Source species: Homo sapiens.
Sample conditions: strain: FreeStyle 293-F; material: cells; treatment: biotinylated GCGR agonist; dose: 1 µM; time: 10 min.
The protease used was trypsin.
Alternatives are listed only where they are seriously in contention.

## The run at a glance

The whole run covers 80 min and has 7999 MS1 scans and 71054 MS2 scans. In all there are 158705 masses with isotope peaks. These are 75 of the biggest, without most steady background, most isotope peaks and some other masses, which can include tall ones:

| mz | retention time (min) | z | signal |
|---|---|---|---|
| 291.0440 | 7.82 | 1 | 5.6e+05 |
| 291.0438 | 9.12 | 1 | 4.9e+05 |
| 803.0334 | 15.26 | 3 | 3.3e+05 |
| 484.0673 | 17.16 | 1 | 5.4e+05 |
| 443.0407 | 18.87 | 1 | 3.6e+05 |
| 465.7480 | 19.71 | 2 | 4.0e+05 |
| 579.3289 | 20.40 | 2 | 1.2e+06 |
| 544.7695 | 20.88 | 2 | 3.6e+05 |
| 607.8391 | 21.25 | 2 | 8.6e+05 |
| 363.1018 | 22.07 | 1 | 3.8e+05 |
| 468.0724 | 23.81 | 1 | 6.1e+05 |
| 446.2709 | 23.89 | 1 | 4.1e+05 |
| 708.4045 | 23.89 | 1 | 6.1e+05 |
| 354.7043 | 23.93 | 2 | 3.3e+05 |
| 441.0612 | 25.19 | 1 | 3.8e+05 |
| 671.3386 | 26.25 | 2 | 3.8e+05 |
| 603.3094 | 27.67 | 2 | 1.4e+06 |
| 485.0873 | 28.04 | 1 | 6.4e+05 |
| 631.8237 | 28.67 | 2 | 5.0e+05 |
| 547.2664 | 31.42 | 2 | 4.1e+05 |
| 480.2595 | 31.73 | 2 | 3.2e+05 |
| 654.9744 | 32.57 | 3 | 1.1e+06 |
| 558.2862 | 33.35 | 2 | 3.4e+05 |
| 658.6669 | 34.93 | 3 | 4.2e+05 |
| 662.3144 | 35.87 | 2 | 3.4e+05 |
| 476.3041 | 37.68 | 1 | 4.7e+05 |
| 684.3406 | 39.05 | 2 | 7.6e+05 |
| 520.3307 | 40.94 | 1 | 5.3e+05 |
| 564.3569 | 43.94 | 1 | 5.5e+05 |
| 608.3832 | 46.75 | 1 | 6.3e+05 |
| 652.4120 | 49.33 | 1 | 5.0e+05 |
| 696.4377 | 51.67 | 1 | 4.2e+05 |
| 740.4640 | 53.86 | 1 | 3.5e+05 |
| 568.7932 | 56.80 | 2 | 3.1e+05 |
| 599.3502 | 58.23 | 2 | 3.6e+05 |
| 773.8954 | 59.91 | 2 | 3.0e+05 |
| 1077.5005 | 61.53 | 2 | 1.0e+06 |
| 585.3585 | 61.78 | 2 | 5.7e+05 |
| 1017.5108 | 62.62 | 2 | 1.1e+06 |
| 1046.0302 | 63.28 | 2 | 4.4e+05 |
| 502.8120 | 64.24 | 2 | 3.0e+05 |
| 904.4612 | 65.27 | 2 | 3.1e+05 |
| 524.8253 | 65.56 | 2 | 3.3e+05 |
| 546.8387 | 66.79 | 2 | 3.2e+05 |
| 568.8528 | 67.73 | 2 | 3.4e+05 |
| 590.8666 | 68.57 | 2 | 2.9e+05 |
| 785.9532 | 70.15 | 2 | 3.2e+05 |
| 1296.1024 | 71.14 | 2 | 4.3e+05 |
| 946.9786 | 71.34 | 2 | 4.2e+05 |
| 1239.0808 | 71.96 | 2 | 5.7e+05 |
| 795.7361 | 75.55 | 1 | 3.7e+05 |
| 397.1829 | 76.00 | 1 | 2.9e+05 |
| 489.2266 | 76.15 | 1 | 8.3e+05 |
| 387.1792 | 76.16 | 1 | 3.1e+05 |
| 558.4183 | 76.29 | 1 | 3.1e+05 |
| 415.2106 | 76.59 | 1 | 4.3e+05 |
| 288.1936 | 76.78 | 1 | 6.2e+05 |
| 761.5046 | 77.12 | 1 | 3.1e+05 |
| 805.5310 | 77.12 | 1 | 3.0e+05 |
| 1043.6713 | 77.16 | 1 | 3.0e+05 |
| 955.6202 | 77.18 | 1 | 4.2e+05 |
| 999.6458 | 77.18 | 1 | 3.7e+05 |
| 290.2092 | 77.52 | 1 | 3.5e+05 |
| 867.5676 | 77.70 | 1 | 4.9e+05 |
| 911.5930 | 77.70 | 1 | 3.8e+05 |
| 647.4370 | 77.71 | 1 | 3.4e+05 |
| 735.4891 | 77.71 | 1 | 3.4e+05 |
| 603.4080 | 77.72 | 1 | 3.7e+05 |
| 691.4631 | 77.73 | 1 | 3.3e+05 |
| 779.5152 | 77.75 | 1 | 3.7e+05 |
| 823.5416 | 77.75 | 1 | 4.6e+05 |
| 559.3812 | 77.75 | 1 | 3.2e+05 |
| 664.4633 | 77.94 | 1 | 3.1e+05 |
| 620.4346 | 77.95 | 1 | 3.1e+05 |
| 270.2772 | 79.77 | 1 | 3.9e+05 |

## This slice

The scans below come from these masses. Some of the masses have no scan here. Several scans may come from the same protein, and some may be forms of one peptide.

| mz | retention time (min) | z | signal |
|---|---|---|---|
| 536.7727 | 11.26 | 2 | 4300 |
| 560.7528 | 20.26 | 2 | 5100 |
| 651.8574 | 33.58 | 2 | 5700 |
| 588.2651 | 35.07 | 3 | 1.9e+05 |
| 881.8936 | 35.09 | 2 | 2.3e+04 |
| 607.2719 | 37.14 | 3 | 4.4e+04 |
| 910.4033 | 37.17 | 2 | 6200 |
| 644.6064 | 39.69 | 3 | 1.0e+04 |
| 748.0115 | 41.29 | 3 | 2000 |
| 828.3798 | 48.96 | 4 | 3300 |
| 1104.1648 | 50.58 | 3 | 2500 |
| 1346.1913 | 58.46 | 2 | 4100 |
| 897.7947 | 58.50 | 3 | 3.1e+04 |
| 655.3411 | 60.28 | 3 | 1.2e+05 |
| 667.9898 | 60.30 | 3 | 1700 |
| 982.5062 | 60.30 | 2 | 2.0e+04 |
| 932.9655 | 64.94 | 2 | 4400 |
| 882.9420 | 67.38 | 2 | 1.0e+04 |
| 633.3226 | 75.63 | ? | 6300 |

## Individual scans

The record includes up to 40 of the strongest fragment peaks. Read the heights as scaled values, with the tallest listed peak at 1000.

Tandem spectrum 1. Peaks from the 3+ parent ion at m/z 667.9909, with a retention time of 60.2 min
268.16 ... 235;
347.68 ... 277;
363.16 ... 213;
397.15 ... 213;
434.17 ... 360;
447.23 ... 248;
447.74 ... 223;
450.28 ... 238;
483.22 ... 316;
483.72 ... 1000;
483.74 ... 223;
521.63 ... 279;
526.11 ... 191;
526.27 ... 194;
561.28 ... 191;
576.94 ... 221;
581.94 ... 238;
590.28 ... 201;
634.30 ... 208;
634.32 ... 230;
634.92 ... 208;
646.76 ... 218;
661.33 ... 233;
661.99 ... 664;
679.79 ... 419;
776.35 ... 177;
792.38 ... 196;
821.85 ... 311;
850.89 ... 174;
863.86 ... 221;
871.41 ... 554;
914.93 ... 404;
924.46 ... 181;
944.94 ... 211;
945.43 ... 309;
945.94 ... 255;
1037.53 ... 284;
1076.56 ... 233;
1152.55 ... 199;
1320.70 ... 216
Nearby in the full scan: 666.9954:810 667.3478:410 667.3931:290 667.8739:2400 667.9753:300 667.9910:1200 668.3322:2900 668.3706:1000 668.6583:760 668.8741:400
Fragment assignments: 450.28: y(3) +FKR; 347.68: y(5)^2+ +DE; 924.46: y(7) +TE; 1037.53: y(8) +I; 679.79: y(11)^2+ +PAD(+37.95); 871.41: y(15)^2+; 944.94: y(16)^2+ +F; 661.99: precursor-18^3+
Leading candidate: LFVGNLPADITEDEFKR plus a calcium ion in place of two protons (+37.947 Da), site not determined
Confidence: low, 40%

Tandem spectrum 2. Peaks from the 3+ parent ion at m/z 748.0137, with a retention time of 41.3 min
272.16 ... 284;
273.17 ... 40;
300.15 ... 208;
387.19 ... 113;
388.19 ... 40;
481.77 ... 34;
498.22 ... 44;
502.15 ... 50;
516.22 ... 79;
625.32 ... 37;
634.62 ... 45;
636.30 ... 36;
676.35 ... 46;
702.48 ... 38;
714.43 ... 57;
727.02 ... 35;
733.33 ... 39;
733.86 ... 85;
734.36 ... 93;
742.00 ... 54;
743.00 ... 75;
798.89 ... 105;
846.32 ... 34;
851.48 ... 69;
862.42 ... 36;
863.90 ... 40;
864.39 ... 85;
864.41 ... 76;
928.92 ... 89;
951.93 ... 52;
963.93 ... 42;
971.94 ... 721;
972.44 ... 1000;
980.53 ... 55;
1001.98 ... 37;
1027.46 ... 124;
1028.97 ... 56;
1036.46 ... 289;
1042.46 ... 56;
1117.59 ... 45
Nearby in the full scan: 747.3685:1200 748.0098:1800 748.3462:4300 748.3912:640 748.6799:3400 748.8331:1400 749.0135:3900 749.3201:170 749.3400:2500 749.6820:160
Fragment assignments: 714.43: y(6); 851.48: y(7) +H; 980.53: y(8) +E; 1117.59: y(9) +H; 676.35: y(11)^2+ +AY; 733.86: y(12)^2+ +D; 863.90: y(14)^2+ +ME; 971.94: y(16)^2+ +SE; 1036.46: y(17)^2+ +E; 300.15: b(2) +(+57.02)-LE; 387.19: b(3) +S; 516.22: b(4) +E; 481.77: y(8)-18^2+; 1027.46: y(17)-18^2+; 498.22: b(4)-18; 272.16: a(2); 742.00: precursor-18^3+; 734.36: y(12)^2+ isotope; 972.44: y(16)^2+ isotope
Leading candidate: (+57.02)-LESEMEDAYHEHQANLLR
Confidence: fairly high, 85%

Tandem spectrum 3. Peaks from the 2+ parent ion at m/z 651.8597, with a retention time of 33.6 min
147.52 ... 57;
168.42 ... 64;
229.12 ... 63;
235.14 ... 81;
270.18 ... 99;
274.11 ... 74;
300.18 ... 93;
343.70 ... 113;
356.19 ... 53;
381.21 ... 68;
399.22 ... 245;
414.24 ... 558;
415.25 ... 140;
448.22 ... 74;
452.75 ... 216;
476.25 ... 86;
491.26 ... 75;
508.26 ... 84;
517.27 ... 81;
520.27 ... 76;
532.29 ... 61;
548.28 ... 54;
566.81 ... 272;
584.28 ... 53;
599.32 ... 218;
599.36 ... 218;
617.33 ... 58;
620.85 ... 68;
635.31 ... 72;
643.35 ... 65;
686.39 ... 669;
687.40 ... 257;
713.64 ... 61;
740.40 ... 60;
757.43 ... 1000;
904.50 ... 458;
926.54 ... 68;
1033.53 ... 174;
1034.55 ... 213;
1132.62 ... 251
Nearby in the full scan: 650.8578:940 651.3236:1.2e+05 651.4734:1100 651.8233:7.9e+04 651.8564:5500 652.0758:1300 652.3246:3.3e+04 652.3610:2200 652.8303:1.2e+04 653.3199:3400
Fragment assignments: 414.24: y(4); 599.36: y(5) +K(+57.02); 686.39: y(6) +S; 343.70: y(6)^2+; 757.43: y(7) +A; 904.50: y(8) +F; 452.75: y(8)^2+; 1033.53: y(9) +E; 517.27: y(9)^2+; 566.81: y(10)^2+ +V; 270.18: b(3) +GIV; 399.22: b(4) +E; 617.33: b(6) +FA; 740.40: y(7)-17; 381.21: b(4)-18; 599.32: b(6)-18; 520.27: b(10)-18^2+; 643.35: precursor-17^2+; 229.12: int(VE)
Leading candidate: GIVEFASK(+57.02)PAAR
Confidence: fairly high, 90%

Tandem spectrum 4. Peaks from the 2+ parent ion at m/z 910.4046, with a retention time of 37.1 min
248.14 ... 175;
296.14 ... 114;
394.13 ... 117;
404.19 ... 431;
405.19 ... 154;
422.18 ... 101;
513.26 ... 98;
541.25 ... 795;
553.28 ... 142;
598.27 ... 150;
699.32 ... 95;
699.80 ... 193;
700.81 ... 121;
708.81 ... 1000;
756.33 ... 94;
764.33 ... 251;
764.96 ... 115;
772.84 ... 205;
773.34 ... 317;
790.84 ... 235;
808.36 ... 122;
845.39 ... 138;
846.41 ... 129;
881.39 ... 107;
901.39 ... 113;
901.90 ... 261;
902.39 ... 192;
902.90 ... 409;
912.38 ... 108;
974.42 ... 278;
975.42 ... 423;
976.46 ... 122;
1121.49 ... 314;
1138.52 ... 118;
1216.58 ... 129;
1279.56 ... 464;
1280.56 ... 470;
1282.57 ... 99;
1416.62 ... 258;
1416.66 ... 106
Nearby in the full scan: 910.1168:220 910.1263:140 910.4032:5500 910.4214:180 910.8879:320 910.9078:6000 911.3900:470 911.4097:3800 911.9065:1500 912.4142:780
Fragment assignments: 553.28: y(4); 845.39: y(6) +YE; 974.42: y(7) +E; 1121.49: y(8) +F; 1279.56: y(10) +GT; 1416.62: y(11) +H; 708.81: y(11)^2+; 772.84: y(12)^2+ +Q; 808.36: y(13)^2+ +A; 404.19: b(3) +(+57.02)-FAQ; 541.25: b(4) +H; 598.27: b(5) +G; 699.32: b(6) +T; 975.42: b(8) +FE; 699.80: y(11)-18^2+; 764.33: y(12)-17^2+; 248.14: a(2); 513.26: a(4); 901.39: precursor-18^2+; 901.90: precursor-17^2+; 296.14: int(HGT); 773.34: y(12)^2+ isotope; 1280.56: y(10) isotope
Leading candidate: (+57.02)-FAQHGTFEYEYSQR
Confidence: fairly high, 90%

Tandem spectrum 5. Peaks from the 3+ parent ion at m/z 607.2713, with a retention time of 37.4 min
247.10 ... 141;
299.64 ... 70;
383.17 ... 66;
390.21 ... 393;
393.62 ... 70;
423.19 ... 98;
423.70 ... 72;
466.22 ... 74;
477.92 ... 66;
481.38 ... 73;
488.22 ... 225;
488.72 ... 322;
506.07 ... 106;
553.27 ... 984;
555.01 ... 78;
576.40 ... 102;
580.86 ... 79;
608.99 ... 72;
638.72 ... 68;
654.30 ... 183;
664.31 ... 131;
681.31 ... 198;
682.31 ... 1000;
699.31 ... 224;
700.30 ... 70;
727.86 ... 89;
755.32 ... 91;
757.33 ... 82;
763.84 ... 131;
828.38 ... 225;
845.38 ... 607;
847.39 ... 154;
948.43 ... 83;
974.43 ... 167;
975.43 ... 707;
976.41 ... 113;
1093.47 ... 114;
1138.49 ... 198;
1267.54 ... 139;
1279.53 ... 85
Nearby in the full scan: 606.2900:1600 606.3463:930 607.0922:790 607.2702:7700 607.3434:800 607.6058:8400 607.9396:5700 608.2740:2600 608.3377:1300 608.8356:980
Fragment assignments: 390.21: y(3) +SQR; 553.27: y(4) +Y; 682.31: y(5) +E; 845.38: y(6) +Y; 423.19: y(6)^2+; 974.43: y(7) +E; 299.64: b(5)^2+; 699.31: b(6) +T; 423.70: b(7)^2+ +F; 975.43: b(8) +E; 488.22: b(8)^2+; 1138.49: b(9) +Y; 1267.54: b(10) +E; 664.31: y(5)-18; 681.31: b(6)-18; 828.38: b(7)-18
Leading candidate: FAQH(+57.02)GTFEYEYSQR
Confidence: very low, 35%
Not ruled out: (+57.02)-FAQHGTFEYEYSQR - very low, 20%

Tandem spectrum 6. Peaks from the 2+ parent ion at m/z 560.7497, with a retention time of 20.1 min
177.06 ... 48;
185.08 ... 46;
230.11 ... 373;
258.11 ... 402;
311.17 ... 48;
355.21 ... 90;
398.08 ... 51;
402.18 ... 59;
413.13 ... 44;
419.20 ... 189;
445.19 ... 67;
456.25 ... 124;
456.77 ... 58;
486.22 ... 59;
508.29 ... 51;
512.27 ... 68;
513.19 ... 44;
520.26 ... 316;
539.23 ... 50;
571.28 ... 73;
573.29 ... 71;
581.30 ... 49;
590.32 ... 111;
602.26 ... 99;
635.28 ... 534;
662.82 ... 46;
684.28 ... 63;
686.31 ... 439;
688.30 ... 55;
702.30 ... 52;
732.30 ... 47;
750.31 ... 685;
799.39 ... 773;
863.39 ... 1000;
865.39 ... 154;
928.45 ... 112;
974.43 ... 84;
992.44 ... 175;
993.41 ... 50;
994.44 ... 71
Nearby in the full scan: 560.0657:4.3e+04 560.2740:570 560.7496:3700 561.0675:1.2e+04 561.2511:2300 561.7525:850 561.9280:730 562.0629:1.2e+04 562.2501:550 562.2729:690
Fragment assignments: 419.20: y(3) +PM(+15.99)R; 520.26: y(4) +T; 635.28: y(5) +D; 750.31: y(6) +D; 863.39: y(7) +L; 992.44: y(8) +E; 258.11: b(2) +(+57.02)-AE; 486.22: b(4) +LD; 702.30: b(6) +DT; 355.21: y(3)-64; 402.18: y(3)-17; 456.25: y(4)-64; 571.28: y(5)-64; 686.31: y(6)-64; 732.30: y(6)-18; 799.39: y(7)-64; 974.43: y(8)-18; 684.28: b(6)-18; 230.11: a(2); 445.19: int(LDDT)
Leading candidate: (+57.02)-AELDDTPM(+15.99)R
Confidence: fairly high, 85%

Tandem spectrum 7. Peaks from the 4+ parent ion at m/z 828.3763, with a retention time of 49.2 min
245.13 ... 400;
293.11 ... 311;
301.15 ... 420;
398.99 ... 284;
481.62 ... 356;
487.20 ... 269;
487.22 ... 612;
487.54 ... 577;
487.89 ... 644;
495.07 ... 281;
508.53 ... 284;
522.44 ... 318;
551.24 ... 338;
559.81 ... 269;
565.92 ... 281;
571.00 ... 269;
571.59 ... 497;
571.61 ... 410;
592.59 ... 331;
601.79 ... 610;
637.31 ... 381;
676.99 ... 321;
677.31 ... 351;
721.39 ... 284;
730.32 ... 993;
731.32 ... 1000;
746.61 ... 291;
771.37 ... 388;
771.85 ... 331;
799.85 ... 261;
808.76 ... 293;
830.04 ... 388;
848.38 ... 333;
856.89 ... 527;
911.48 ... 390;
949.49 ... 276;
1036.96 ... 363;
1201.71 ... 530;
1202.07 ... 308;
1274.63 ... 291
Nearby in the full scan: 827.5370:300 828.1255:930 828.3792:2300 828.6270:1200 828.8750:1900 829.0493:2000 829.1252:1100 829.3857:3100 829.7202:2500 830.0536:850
Fragment assignments: 245.13: b(2) +FP
Leading candidate: FPPLGGGGGIGYEANPGVPPATMSGSMM(+15.99)GSDMVR
Confidence: very low, 20%
Not ruled out: FPPLGGGGGIGYEANPGVPPATMSGSM(+15.99)MGSDMVR - very low, 15%; FPPLGGGGGIGYEANPGVPPATM(+15.99)SGSMMGSDMVR - very low, 15%; FPPLGGGGGIGYEANPGVPPATMSGSMMGSDM(+15.99)VR - very low, 10%

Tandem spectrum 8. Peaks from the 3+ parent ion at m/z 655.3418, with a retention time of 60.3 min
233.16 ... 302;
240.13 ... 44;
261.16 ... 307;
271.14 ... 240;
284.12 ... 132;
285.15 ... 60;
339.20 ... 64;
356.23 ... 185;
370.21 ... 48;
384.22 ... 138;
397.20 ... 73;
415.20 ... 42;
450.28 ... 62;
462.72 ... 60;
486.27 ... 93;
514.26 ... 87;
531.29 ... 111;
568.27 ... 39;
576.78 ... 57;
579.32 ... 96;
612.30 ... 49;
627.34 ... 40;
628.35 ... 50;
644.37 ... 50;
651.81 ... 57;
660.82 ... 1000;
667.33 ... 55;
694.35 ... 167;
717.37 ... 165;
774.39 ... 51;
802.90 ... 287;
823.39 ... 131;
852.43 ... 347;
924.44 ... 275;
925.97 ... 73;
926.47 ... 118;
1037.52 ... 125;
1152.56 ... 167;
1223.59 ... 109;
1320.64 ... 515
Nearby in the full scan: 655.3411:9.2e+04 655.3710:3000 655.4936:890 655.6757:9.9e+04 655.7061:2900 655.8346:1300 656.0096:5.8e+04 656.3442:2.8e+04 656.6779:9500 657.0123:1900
Fragment assignments: 450.28: y(3) +FKR; 579.32: y(4) +E; 694.35: y(5) +D; 823.39: y(6) +E; 924.44: y(7) +T; 462.72: y(7)^2+; 1037.52: y(8) +I; 1152.56: y(9) +D; 576.78: y(9)^2+; 1223.59: y(10) +A; 612.30: y(10)^2+; 1320.64: y(11) +P; 660.82: y(11)^2+; 717.37: y(12)^2+ +L; 774.39: y(13)^2+ +N; 802.90: y(14)^2+ +G; 852.43: y(15)^2+ +V; 925.97: y(16)^2+ +F; 261.16: b(2) +LF; 531.29: b(5) +VGN; 644.37: b(6) +L; 568.27: y(9)-17^2+; 651.81: y(11)-18^2+; 514.26: b(5)-17; 627.34: b(6)-17; 233.16: a(2); 271.14: int(VGN); 284.12: int(PAD); 285.15: int(GNL); 384.22: int(VGNL); 926.47: y(16)^2+ isotope
Leading candidate: LFVGNLPADITEDEFKR
Confidence: high, 99%

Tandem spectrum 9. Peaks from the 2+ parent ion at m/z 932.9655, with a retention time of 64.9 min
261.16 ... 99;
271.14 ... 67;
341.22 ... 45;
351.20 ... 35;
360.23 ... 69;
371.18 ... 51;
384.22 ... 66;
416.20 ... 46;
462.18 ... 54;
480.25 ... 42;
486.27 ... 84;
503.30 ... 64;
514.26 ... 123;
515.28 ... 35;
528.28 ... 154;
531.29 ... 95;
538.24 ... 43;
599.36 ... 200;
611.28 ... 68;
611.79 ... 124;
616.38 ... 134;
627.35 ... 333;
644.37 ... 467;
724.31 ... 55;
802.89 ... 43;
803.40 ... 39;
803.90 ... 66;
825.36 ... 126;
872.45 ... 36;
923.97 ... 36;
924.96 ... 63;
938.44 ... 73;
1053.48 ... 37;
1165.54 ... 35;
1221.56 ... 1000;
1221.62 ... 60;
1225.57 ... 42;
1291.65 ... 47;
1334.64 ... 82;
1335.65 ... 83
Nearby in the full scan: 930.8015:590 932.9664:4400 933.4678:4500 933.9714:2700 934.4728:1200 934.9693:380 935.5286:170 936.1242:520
Fragment assignments: 480.25: y(3) +E(+57.02)FK; 724.31: y(5) +ED; 825.36: y(6) +T; 938.44: y(7) +I; 1053.48: y(8) +D; 1221.56: y(10) +PA; 611.28: y(10)^2+; 1334.64: y(11) +L; 802.89: y(14)^2+ +VGN; 261.16: b(2) +LF; 360.23: b(3) +V; 531.29: b(5) +GN; 644.37: b(6) +L; 514.26: b(5)-17; 627.35: b(6)-17; 503.30: a(5); 616.38: a(6); 923.97: precursor-18^2+; 271.14: int(VGN); 384.22: int(VGNL); 1335.65: y(11) isotope
Leading candidate: LFVGNLPADITEDE(+57.02)FK
Confidence: very low, 30%
Not ruled out: LFVGNLPADITE(+57.02)DEFK - very low, 25%; LFVGNLPADITEDEFK(+57.02) - very low, 10%

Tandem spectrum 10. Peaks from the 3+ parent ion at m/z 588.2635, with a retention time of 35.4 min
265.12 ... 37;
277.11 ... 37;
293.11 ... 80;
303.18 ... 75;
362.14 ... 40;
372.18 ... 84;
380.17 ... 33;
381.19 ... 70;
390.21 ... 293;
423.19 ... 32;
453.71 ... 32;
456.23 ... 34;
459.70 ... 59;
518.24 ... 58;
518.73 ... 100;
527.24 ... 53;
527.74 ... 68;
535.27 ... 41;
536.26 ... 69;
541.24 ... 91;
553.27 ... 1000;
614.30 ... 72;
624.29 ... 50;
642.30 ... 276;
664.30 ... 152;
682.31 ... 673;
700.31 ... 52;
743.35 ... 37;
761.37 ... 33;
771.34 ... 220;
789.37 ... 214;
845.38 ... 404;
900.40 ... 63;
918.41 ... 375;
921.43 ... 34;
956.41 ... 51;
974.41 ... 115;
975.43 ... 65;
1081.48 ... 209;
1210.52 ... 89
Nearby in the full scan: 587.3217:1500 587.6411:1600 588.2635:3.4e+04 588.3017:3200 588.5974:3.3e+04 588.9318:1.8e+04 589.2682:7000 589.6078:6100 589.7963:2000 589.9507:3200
Against scan 4, this peptide measures about 57.03 Da lighter. Recurring here: that scan's y(4), y(6) and y(7). Shifted by that mass: that scan's b(5) to 541.24, b(6) to 642.30, b(8) to 918.41.
Fragment assignments: 303.18: y(2) +QR; 390.21: y(3) +S; 553.27: y(4) +Y; 682.31: y(5) +E; 845.38: y(6) +Y; 423.19: y(6)^2+; 974.41: y(7) +E; 541.24: b(5); 642.30: b(6) +T; 789.37: b(7) +F; 918.41: b(8) +E; 459.70: b(8)^2+; 1081.48: b(9) +Y; 1210.52: b(10) +E; 535.27: y(4)-18; 536.26: y(4)-17; 664.30: y(5)-18; 956.41: y(7)-18; 700.31: y(11)-17^2+; 624.29: b(6)-18; 771.34: b(7)-18; 900.40: b(8)-18; 614.30: a(6); 761.37: a(7); 265.12: int(EY-28); 293.11: int(EY)
Leading candidate: FAQHGTFEYEYSQR
Confidence: high, 99%

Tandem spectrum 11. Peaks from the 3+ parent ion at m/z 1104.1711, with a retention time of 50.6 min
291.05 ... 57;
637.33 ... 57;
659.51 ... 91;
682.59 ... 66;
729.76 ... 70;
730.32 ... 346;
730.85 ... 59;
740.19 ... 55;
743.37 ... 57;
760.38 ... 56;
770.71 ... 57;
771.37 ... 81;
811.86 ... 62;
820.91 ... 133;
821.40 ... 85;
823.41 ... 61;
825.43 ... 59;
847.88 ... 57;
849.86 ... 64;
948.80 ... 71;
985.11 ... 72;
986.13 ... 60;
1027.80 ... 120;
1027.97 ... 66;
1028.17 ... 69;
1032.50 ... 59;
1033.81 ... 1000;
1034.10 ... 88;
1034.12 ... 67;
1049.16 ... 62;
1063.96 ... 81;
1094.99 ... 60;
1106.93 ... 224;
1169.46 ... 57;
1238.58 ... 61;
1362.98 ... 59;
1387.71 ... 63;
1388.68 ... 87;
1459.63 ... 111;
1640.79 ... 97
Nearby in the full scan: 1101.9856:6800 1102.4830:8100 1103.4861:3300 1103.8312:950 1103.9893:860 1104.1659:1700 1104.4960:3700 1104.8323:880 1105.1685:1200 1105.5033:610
Fragment assignments: 1640.79: b(18)
Leading candidate: FPPLGGGGGIGYEANPGVPPATM(+15.99)SGSMMGSDMVR
Confidence: very low, 25%
Not ruled out: FPPLGGGGGIGYEANPGVPPATMSGSMM(+15.99)GSDMVR - very low, 15%; FPPLGGGGGIGYEANPGVPPATMSGSM(+15.99)MGSDMVR - very low, 10%; FPPLGGGGGIGYEANPGVPPATMSGSMMGSDM(+15.99)VR - very low, 10%

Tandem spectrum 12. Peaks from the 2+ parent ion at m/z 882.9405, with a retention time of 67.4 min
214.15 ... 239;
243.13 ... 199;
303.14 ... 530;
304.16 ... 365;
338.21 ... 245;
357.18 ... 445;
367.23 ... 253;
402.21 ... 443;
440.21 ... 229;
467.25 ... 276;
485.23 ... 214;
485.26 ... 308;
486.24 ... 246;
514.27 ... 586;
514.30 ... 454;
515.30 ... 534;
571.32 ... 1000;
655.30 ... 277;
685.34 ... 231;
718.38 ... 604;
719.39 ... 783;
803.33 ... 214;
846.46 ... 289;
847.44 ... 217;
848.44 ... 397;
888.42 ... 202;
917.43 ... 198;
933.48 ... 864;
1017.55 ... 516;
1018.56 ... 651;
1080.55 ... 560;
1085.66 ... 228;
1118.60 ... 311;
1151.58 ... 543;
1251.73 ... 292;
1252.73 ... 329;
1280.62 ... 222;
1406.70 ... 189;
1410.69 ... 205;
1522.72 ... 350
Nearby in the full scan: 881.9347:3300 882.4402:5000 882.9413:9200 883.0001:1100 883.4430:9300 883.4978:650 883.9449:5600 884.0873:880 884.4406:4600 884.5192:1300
Fragment assignments: 304.16: y(2) +ER; 514.30: y(4) +PI; 571.32: y(5) +G; 718.38: y(6) +F; 846.46: y(7) +Q; 933.48: y(8) +S; 467.25: y(8)^2+; 1080.55: y(9) +F; 1151.58: y(10) +A; 1280.62: y(11) +E; 1522.72: y(13) +LE; 243.13: b(2) +EL; 485.26: b(4) +LE; 685.34: b(6) +EA; 338.21: b(3)-18
Leading candidate: ELLEEAFSQFGPIER
Confidence: high, 99%

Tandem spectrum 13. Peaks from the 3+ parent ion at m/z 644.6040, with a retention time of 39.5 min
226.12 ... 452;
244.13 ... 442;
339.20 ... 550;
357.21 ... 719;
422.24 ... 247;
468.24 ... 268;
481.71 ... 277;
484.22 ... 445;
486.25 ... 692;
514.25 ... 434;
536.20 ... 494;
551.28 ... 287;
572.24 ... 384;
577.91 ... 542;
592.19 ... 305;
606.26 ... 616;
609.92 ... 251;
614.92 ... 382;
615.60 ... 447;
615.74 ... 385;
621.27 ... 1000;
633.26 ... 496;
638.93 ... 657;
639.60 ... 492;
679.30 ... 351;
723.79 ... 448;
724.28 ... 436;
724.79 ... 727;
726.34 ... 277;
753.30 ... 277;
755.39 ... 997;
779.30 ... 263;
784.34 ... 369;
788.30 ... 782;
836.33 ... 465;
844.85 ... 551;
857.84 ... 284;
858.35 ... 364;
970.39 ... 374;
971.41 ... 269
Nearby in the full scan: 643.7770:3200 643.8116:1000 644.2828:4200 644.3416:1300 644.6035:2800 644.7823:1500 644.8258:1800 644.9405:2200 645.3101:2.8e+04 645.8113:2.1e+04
Fragment assignments: 484.22: y(4); 621.27: y(5) +H; 784.34: y(6) +Y; 970.39: y(8) +DA; 615.74: y(10)^2+ +ME; 723.79: y(12)^2+ +SE; 788.30: y(13)^2+ +E; 844.85: y(14)^2+ +L; 606.26: y(15)^3+ +K; 244.13: b(2) +DK; 357.21: b(3) +L; 486.25: b(4) +E; 481.71: b(8)^2+; 857.84: b(14)^2+; 779.30: y(13)-18^2+; 836.33: y(14)-17^2+; 226.12: b(2)-18; 339.20: b(3)-18; 468.24: b(4)-18; 638.93: precursor-17^3+; 858.35: b(14)^2+ isotope
Leading candidate: DKLESEMEDAYHEHQA
Confidence: high, 99%

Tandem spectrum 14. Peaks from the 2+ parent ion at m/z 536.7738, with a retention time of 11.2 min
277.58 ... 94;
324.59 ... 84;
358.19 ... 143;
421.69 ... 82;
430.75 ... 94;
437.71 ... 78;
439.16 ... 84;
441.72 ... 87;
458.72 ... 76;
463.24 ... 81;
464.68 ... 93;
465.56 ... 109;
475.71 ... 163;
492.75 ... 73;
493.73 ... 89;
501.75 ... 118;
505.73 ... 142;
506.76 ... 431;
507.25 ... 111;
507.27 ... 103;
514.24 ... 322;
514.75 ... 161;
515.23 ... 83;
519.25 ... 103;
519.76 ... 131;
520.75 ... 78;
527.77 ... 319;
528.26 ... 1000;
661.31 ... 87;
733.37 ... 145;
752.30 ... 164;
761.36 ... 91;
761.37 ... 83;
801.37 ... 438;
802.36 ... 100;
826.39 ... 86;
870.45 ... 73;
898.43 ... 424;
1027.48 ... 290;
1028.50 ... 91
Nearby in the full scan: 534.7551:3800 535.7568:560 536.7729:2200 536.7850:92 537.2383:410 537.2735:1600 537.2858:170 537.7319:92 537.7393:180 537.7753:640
Fragment assignments: 801.37: y(9); 761.37: b(9); 898.43: b(10) +H; 733.37: a(9); 527.77: precursor-18^2+; 528.26: precursor-17^2+
Leading candidate: SR(+28.03)GGGGGGFHR
Confidence: low, 40%

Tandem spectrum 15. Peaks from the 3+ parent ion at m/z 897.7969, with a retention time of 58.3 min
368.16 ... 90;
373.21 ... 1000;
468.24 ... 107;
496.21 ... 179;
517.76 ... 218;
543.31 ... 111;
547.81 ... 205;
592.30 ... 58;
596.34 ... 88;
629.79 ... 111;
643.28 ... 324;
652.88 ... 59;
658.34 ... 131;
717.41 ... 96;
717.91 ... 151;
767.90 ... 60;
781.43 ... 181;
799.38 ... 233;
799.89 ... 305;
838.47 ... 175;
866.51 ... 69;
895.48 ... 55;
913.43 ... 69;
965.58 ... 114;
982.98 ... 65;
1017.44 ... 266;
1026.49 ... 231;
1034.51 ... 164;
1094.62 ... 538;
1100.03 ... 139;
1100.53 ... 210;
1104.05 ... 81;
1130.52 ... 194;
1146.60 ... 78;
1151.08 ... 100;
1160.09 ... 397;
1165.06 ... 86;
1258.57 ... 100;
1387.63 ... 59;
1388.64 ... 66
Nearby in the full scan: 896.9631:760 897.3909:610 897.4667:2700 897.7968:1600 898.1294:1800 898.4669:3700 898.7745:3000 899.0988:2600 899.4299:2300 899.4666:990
Fragment assignments: 373.21: y(3) +PEK; 543.31: y(5) +GL; 658.34: y(6) +D; 1017.44: y(9) +DDE; 1130.52: y(10) +L; 1258.57: y(11) +Q; 629.79: y(11)^2+; 1387.63: y(12) +E; 799.38: y(14)^2+ +PL; 913.43: y(16)^2+ +VE; 866.51: b(8); 965.58: b(9) +V; 1094.62: b(10) +E; 547.81: b(10)^2+; 596.34: b(11)^2+ +P; 652.88: b(12)^2+ +L; 717.41: b(13)^2+ +E; 781.43: b(14)^2+ +Q; 895.48: b(16)^2+ +LD; 1160.09: b(21)^2+; 1151.08: b(21)-18^2+; 468.24: int(PLEQ); 717.91: b(13)^2+ isotope; 799.89: y(14)^2+ isotope; 1388.64: y(12) isotope
Leading candidate: TTTPRPVIVEPLEQLDDEDGLPEK
Confidence: high, 99%

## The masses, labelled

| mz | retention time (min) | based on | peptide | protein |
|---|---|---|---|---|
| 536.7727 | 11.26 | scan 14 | SR(+28.03)GGGGGGFHR (only a guess) | SFPQ, if the peptide is right |
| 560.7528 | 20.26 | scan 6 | (+57.02)-AELDDTPM(+15.99)R | SFPQ |
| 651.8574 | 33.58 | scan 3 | GIVEFASK(+57.02)PAAR | SFPQ |
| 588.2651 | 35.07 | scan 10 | FAQHGTFEYEYSQR | SFPQ |
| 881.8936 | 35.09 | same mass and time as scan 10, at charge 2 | FAQHGTFEYEYSQR | SFPQ |
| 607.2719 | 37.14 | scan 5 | FAQH(+57.02)GTFEYEYSQR (only a guess) | SFPQ, if the peptide is right |
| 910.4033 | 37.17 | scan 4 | (+57.02)-FAQHGTFEYEYSQR | SFPQ |
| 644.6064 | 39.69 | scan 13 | DKLESEMEDAYHEHQA | SFPQ |
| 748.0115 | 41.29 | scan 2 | (+57.02)-LESEMEDAYHEHQANLLR | SFPQ |
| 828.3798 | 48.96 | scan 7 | FPPLGGGGGIGYEANPGVPPATMSGSMM(+15.99)GSDMVR (only a guess) | a variant or close relative of SFPQ, if the peptide is right |
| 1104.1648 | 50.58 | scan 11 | FPPLGGGGGIGYEANPGVPPATM(+15.99)SGSMMGSDMVR (only a guess) | a variant or close relative of SFPQ, if the peptide is right |
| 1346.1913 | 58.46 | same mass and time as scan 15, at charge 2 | TTTPRPVIVEPLEQLDDEDGLPEK | SFPQ |
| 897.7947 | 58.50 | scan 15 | TTTPRPVIVEPLEQLDDEDGLPEK | SFPQ |
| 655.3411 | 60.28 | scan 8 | LFVGNLPADITEDEFKR | SFPQ |
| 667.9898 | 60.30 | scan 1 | LFVGNLPADITEDEFKR with a calcium ion in place of two protons (+37.947 Da); the site is not settled (only a guess) | SFPQ, if the peptide is right |
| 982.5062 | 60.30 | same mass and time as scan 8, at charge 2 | LFVGNLPADITEDEFKR | SFPQ |
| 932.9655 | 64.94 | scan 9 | LFVGNLPADITEDE(+57.02)FK (only a guess) | SFPQ, if the peptide is right |
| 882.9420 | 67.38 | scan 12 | ELLEEAFSQFGPIER | SFPQ |
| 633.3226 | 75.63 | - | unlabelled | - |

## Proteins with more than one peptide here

- Scans 2, 3, 4, 6, 8, 10, 12, 13 and 15: 8 peptides of Splicing factor, proline- and glutamine-rich (SFPQ, P23246). These scans cover residues 299-315, 350-358, 385-399, 414-425, 439-462, 480-493 and 517-536 of its 707 residues. Scans 1, 5, 7, 9, 11 and 14 may belong here too.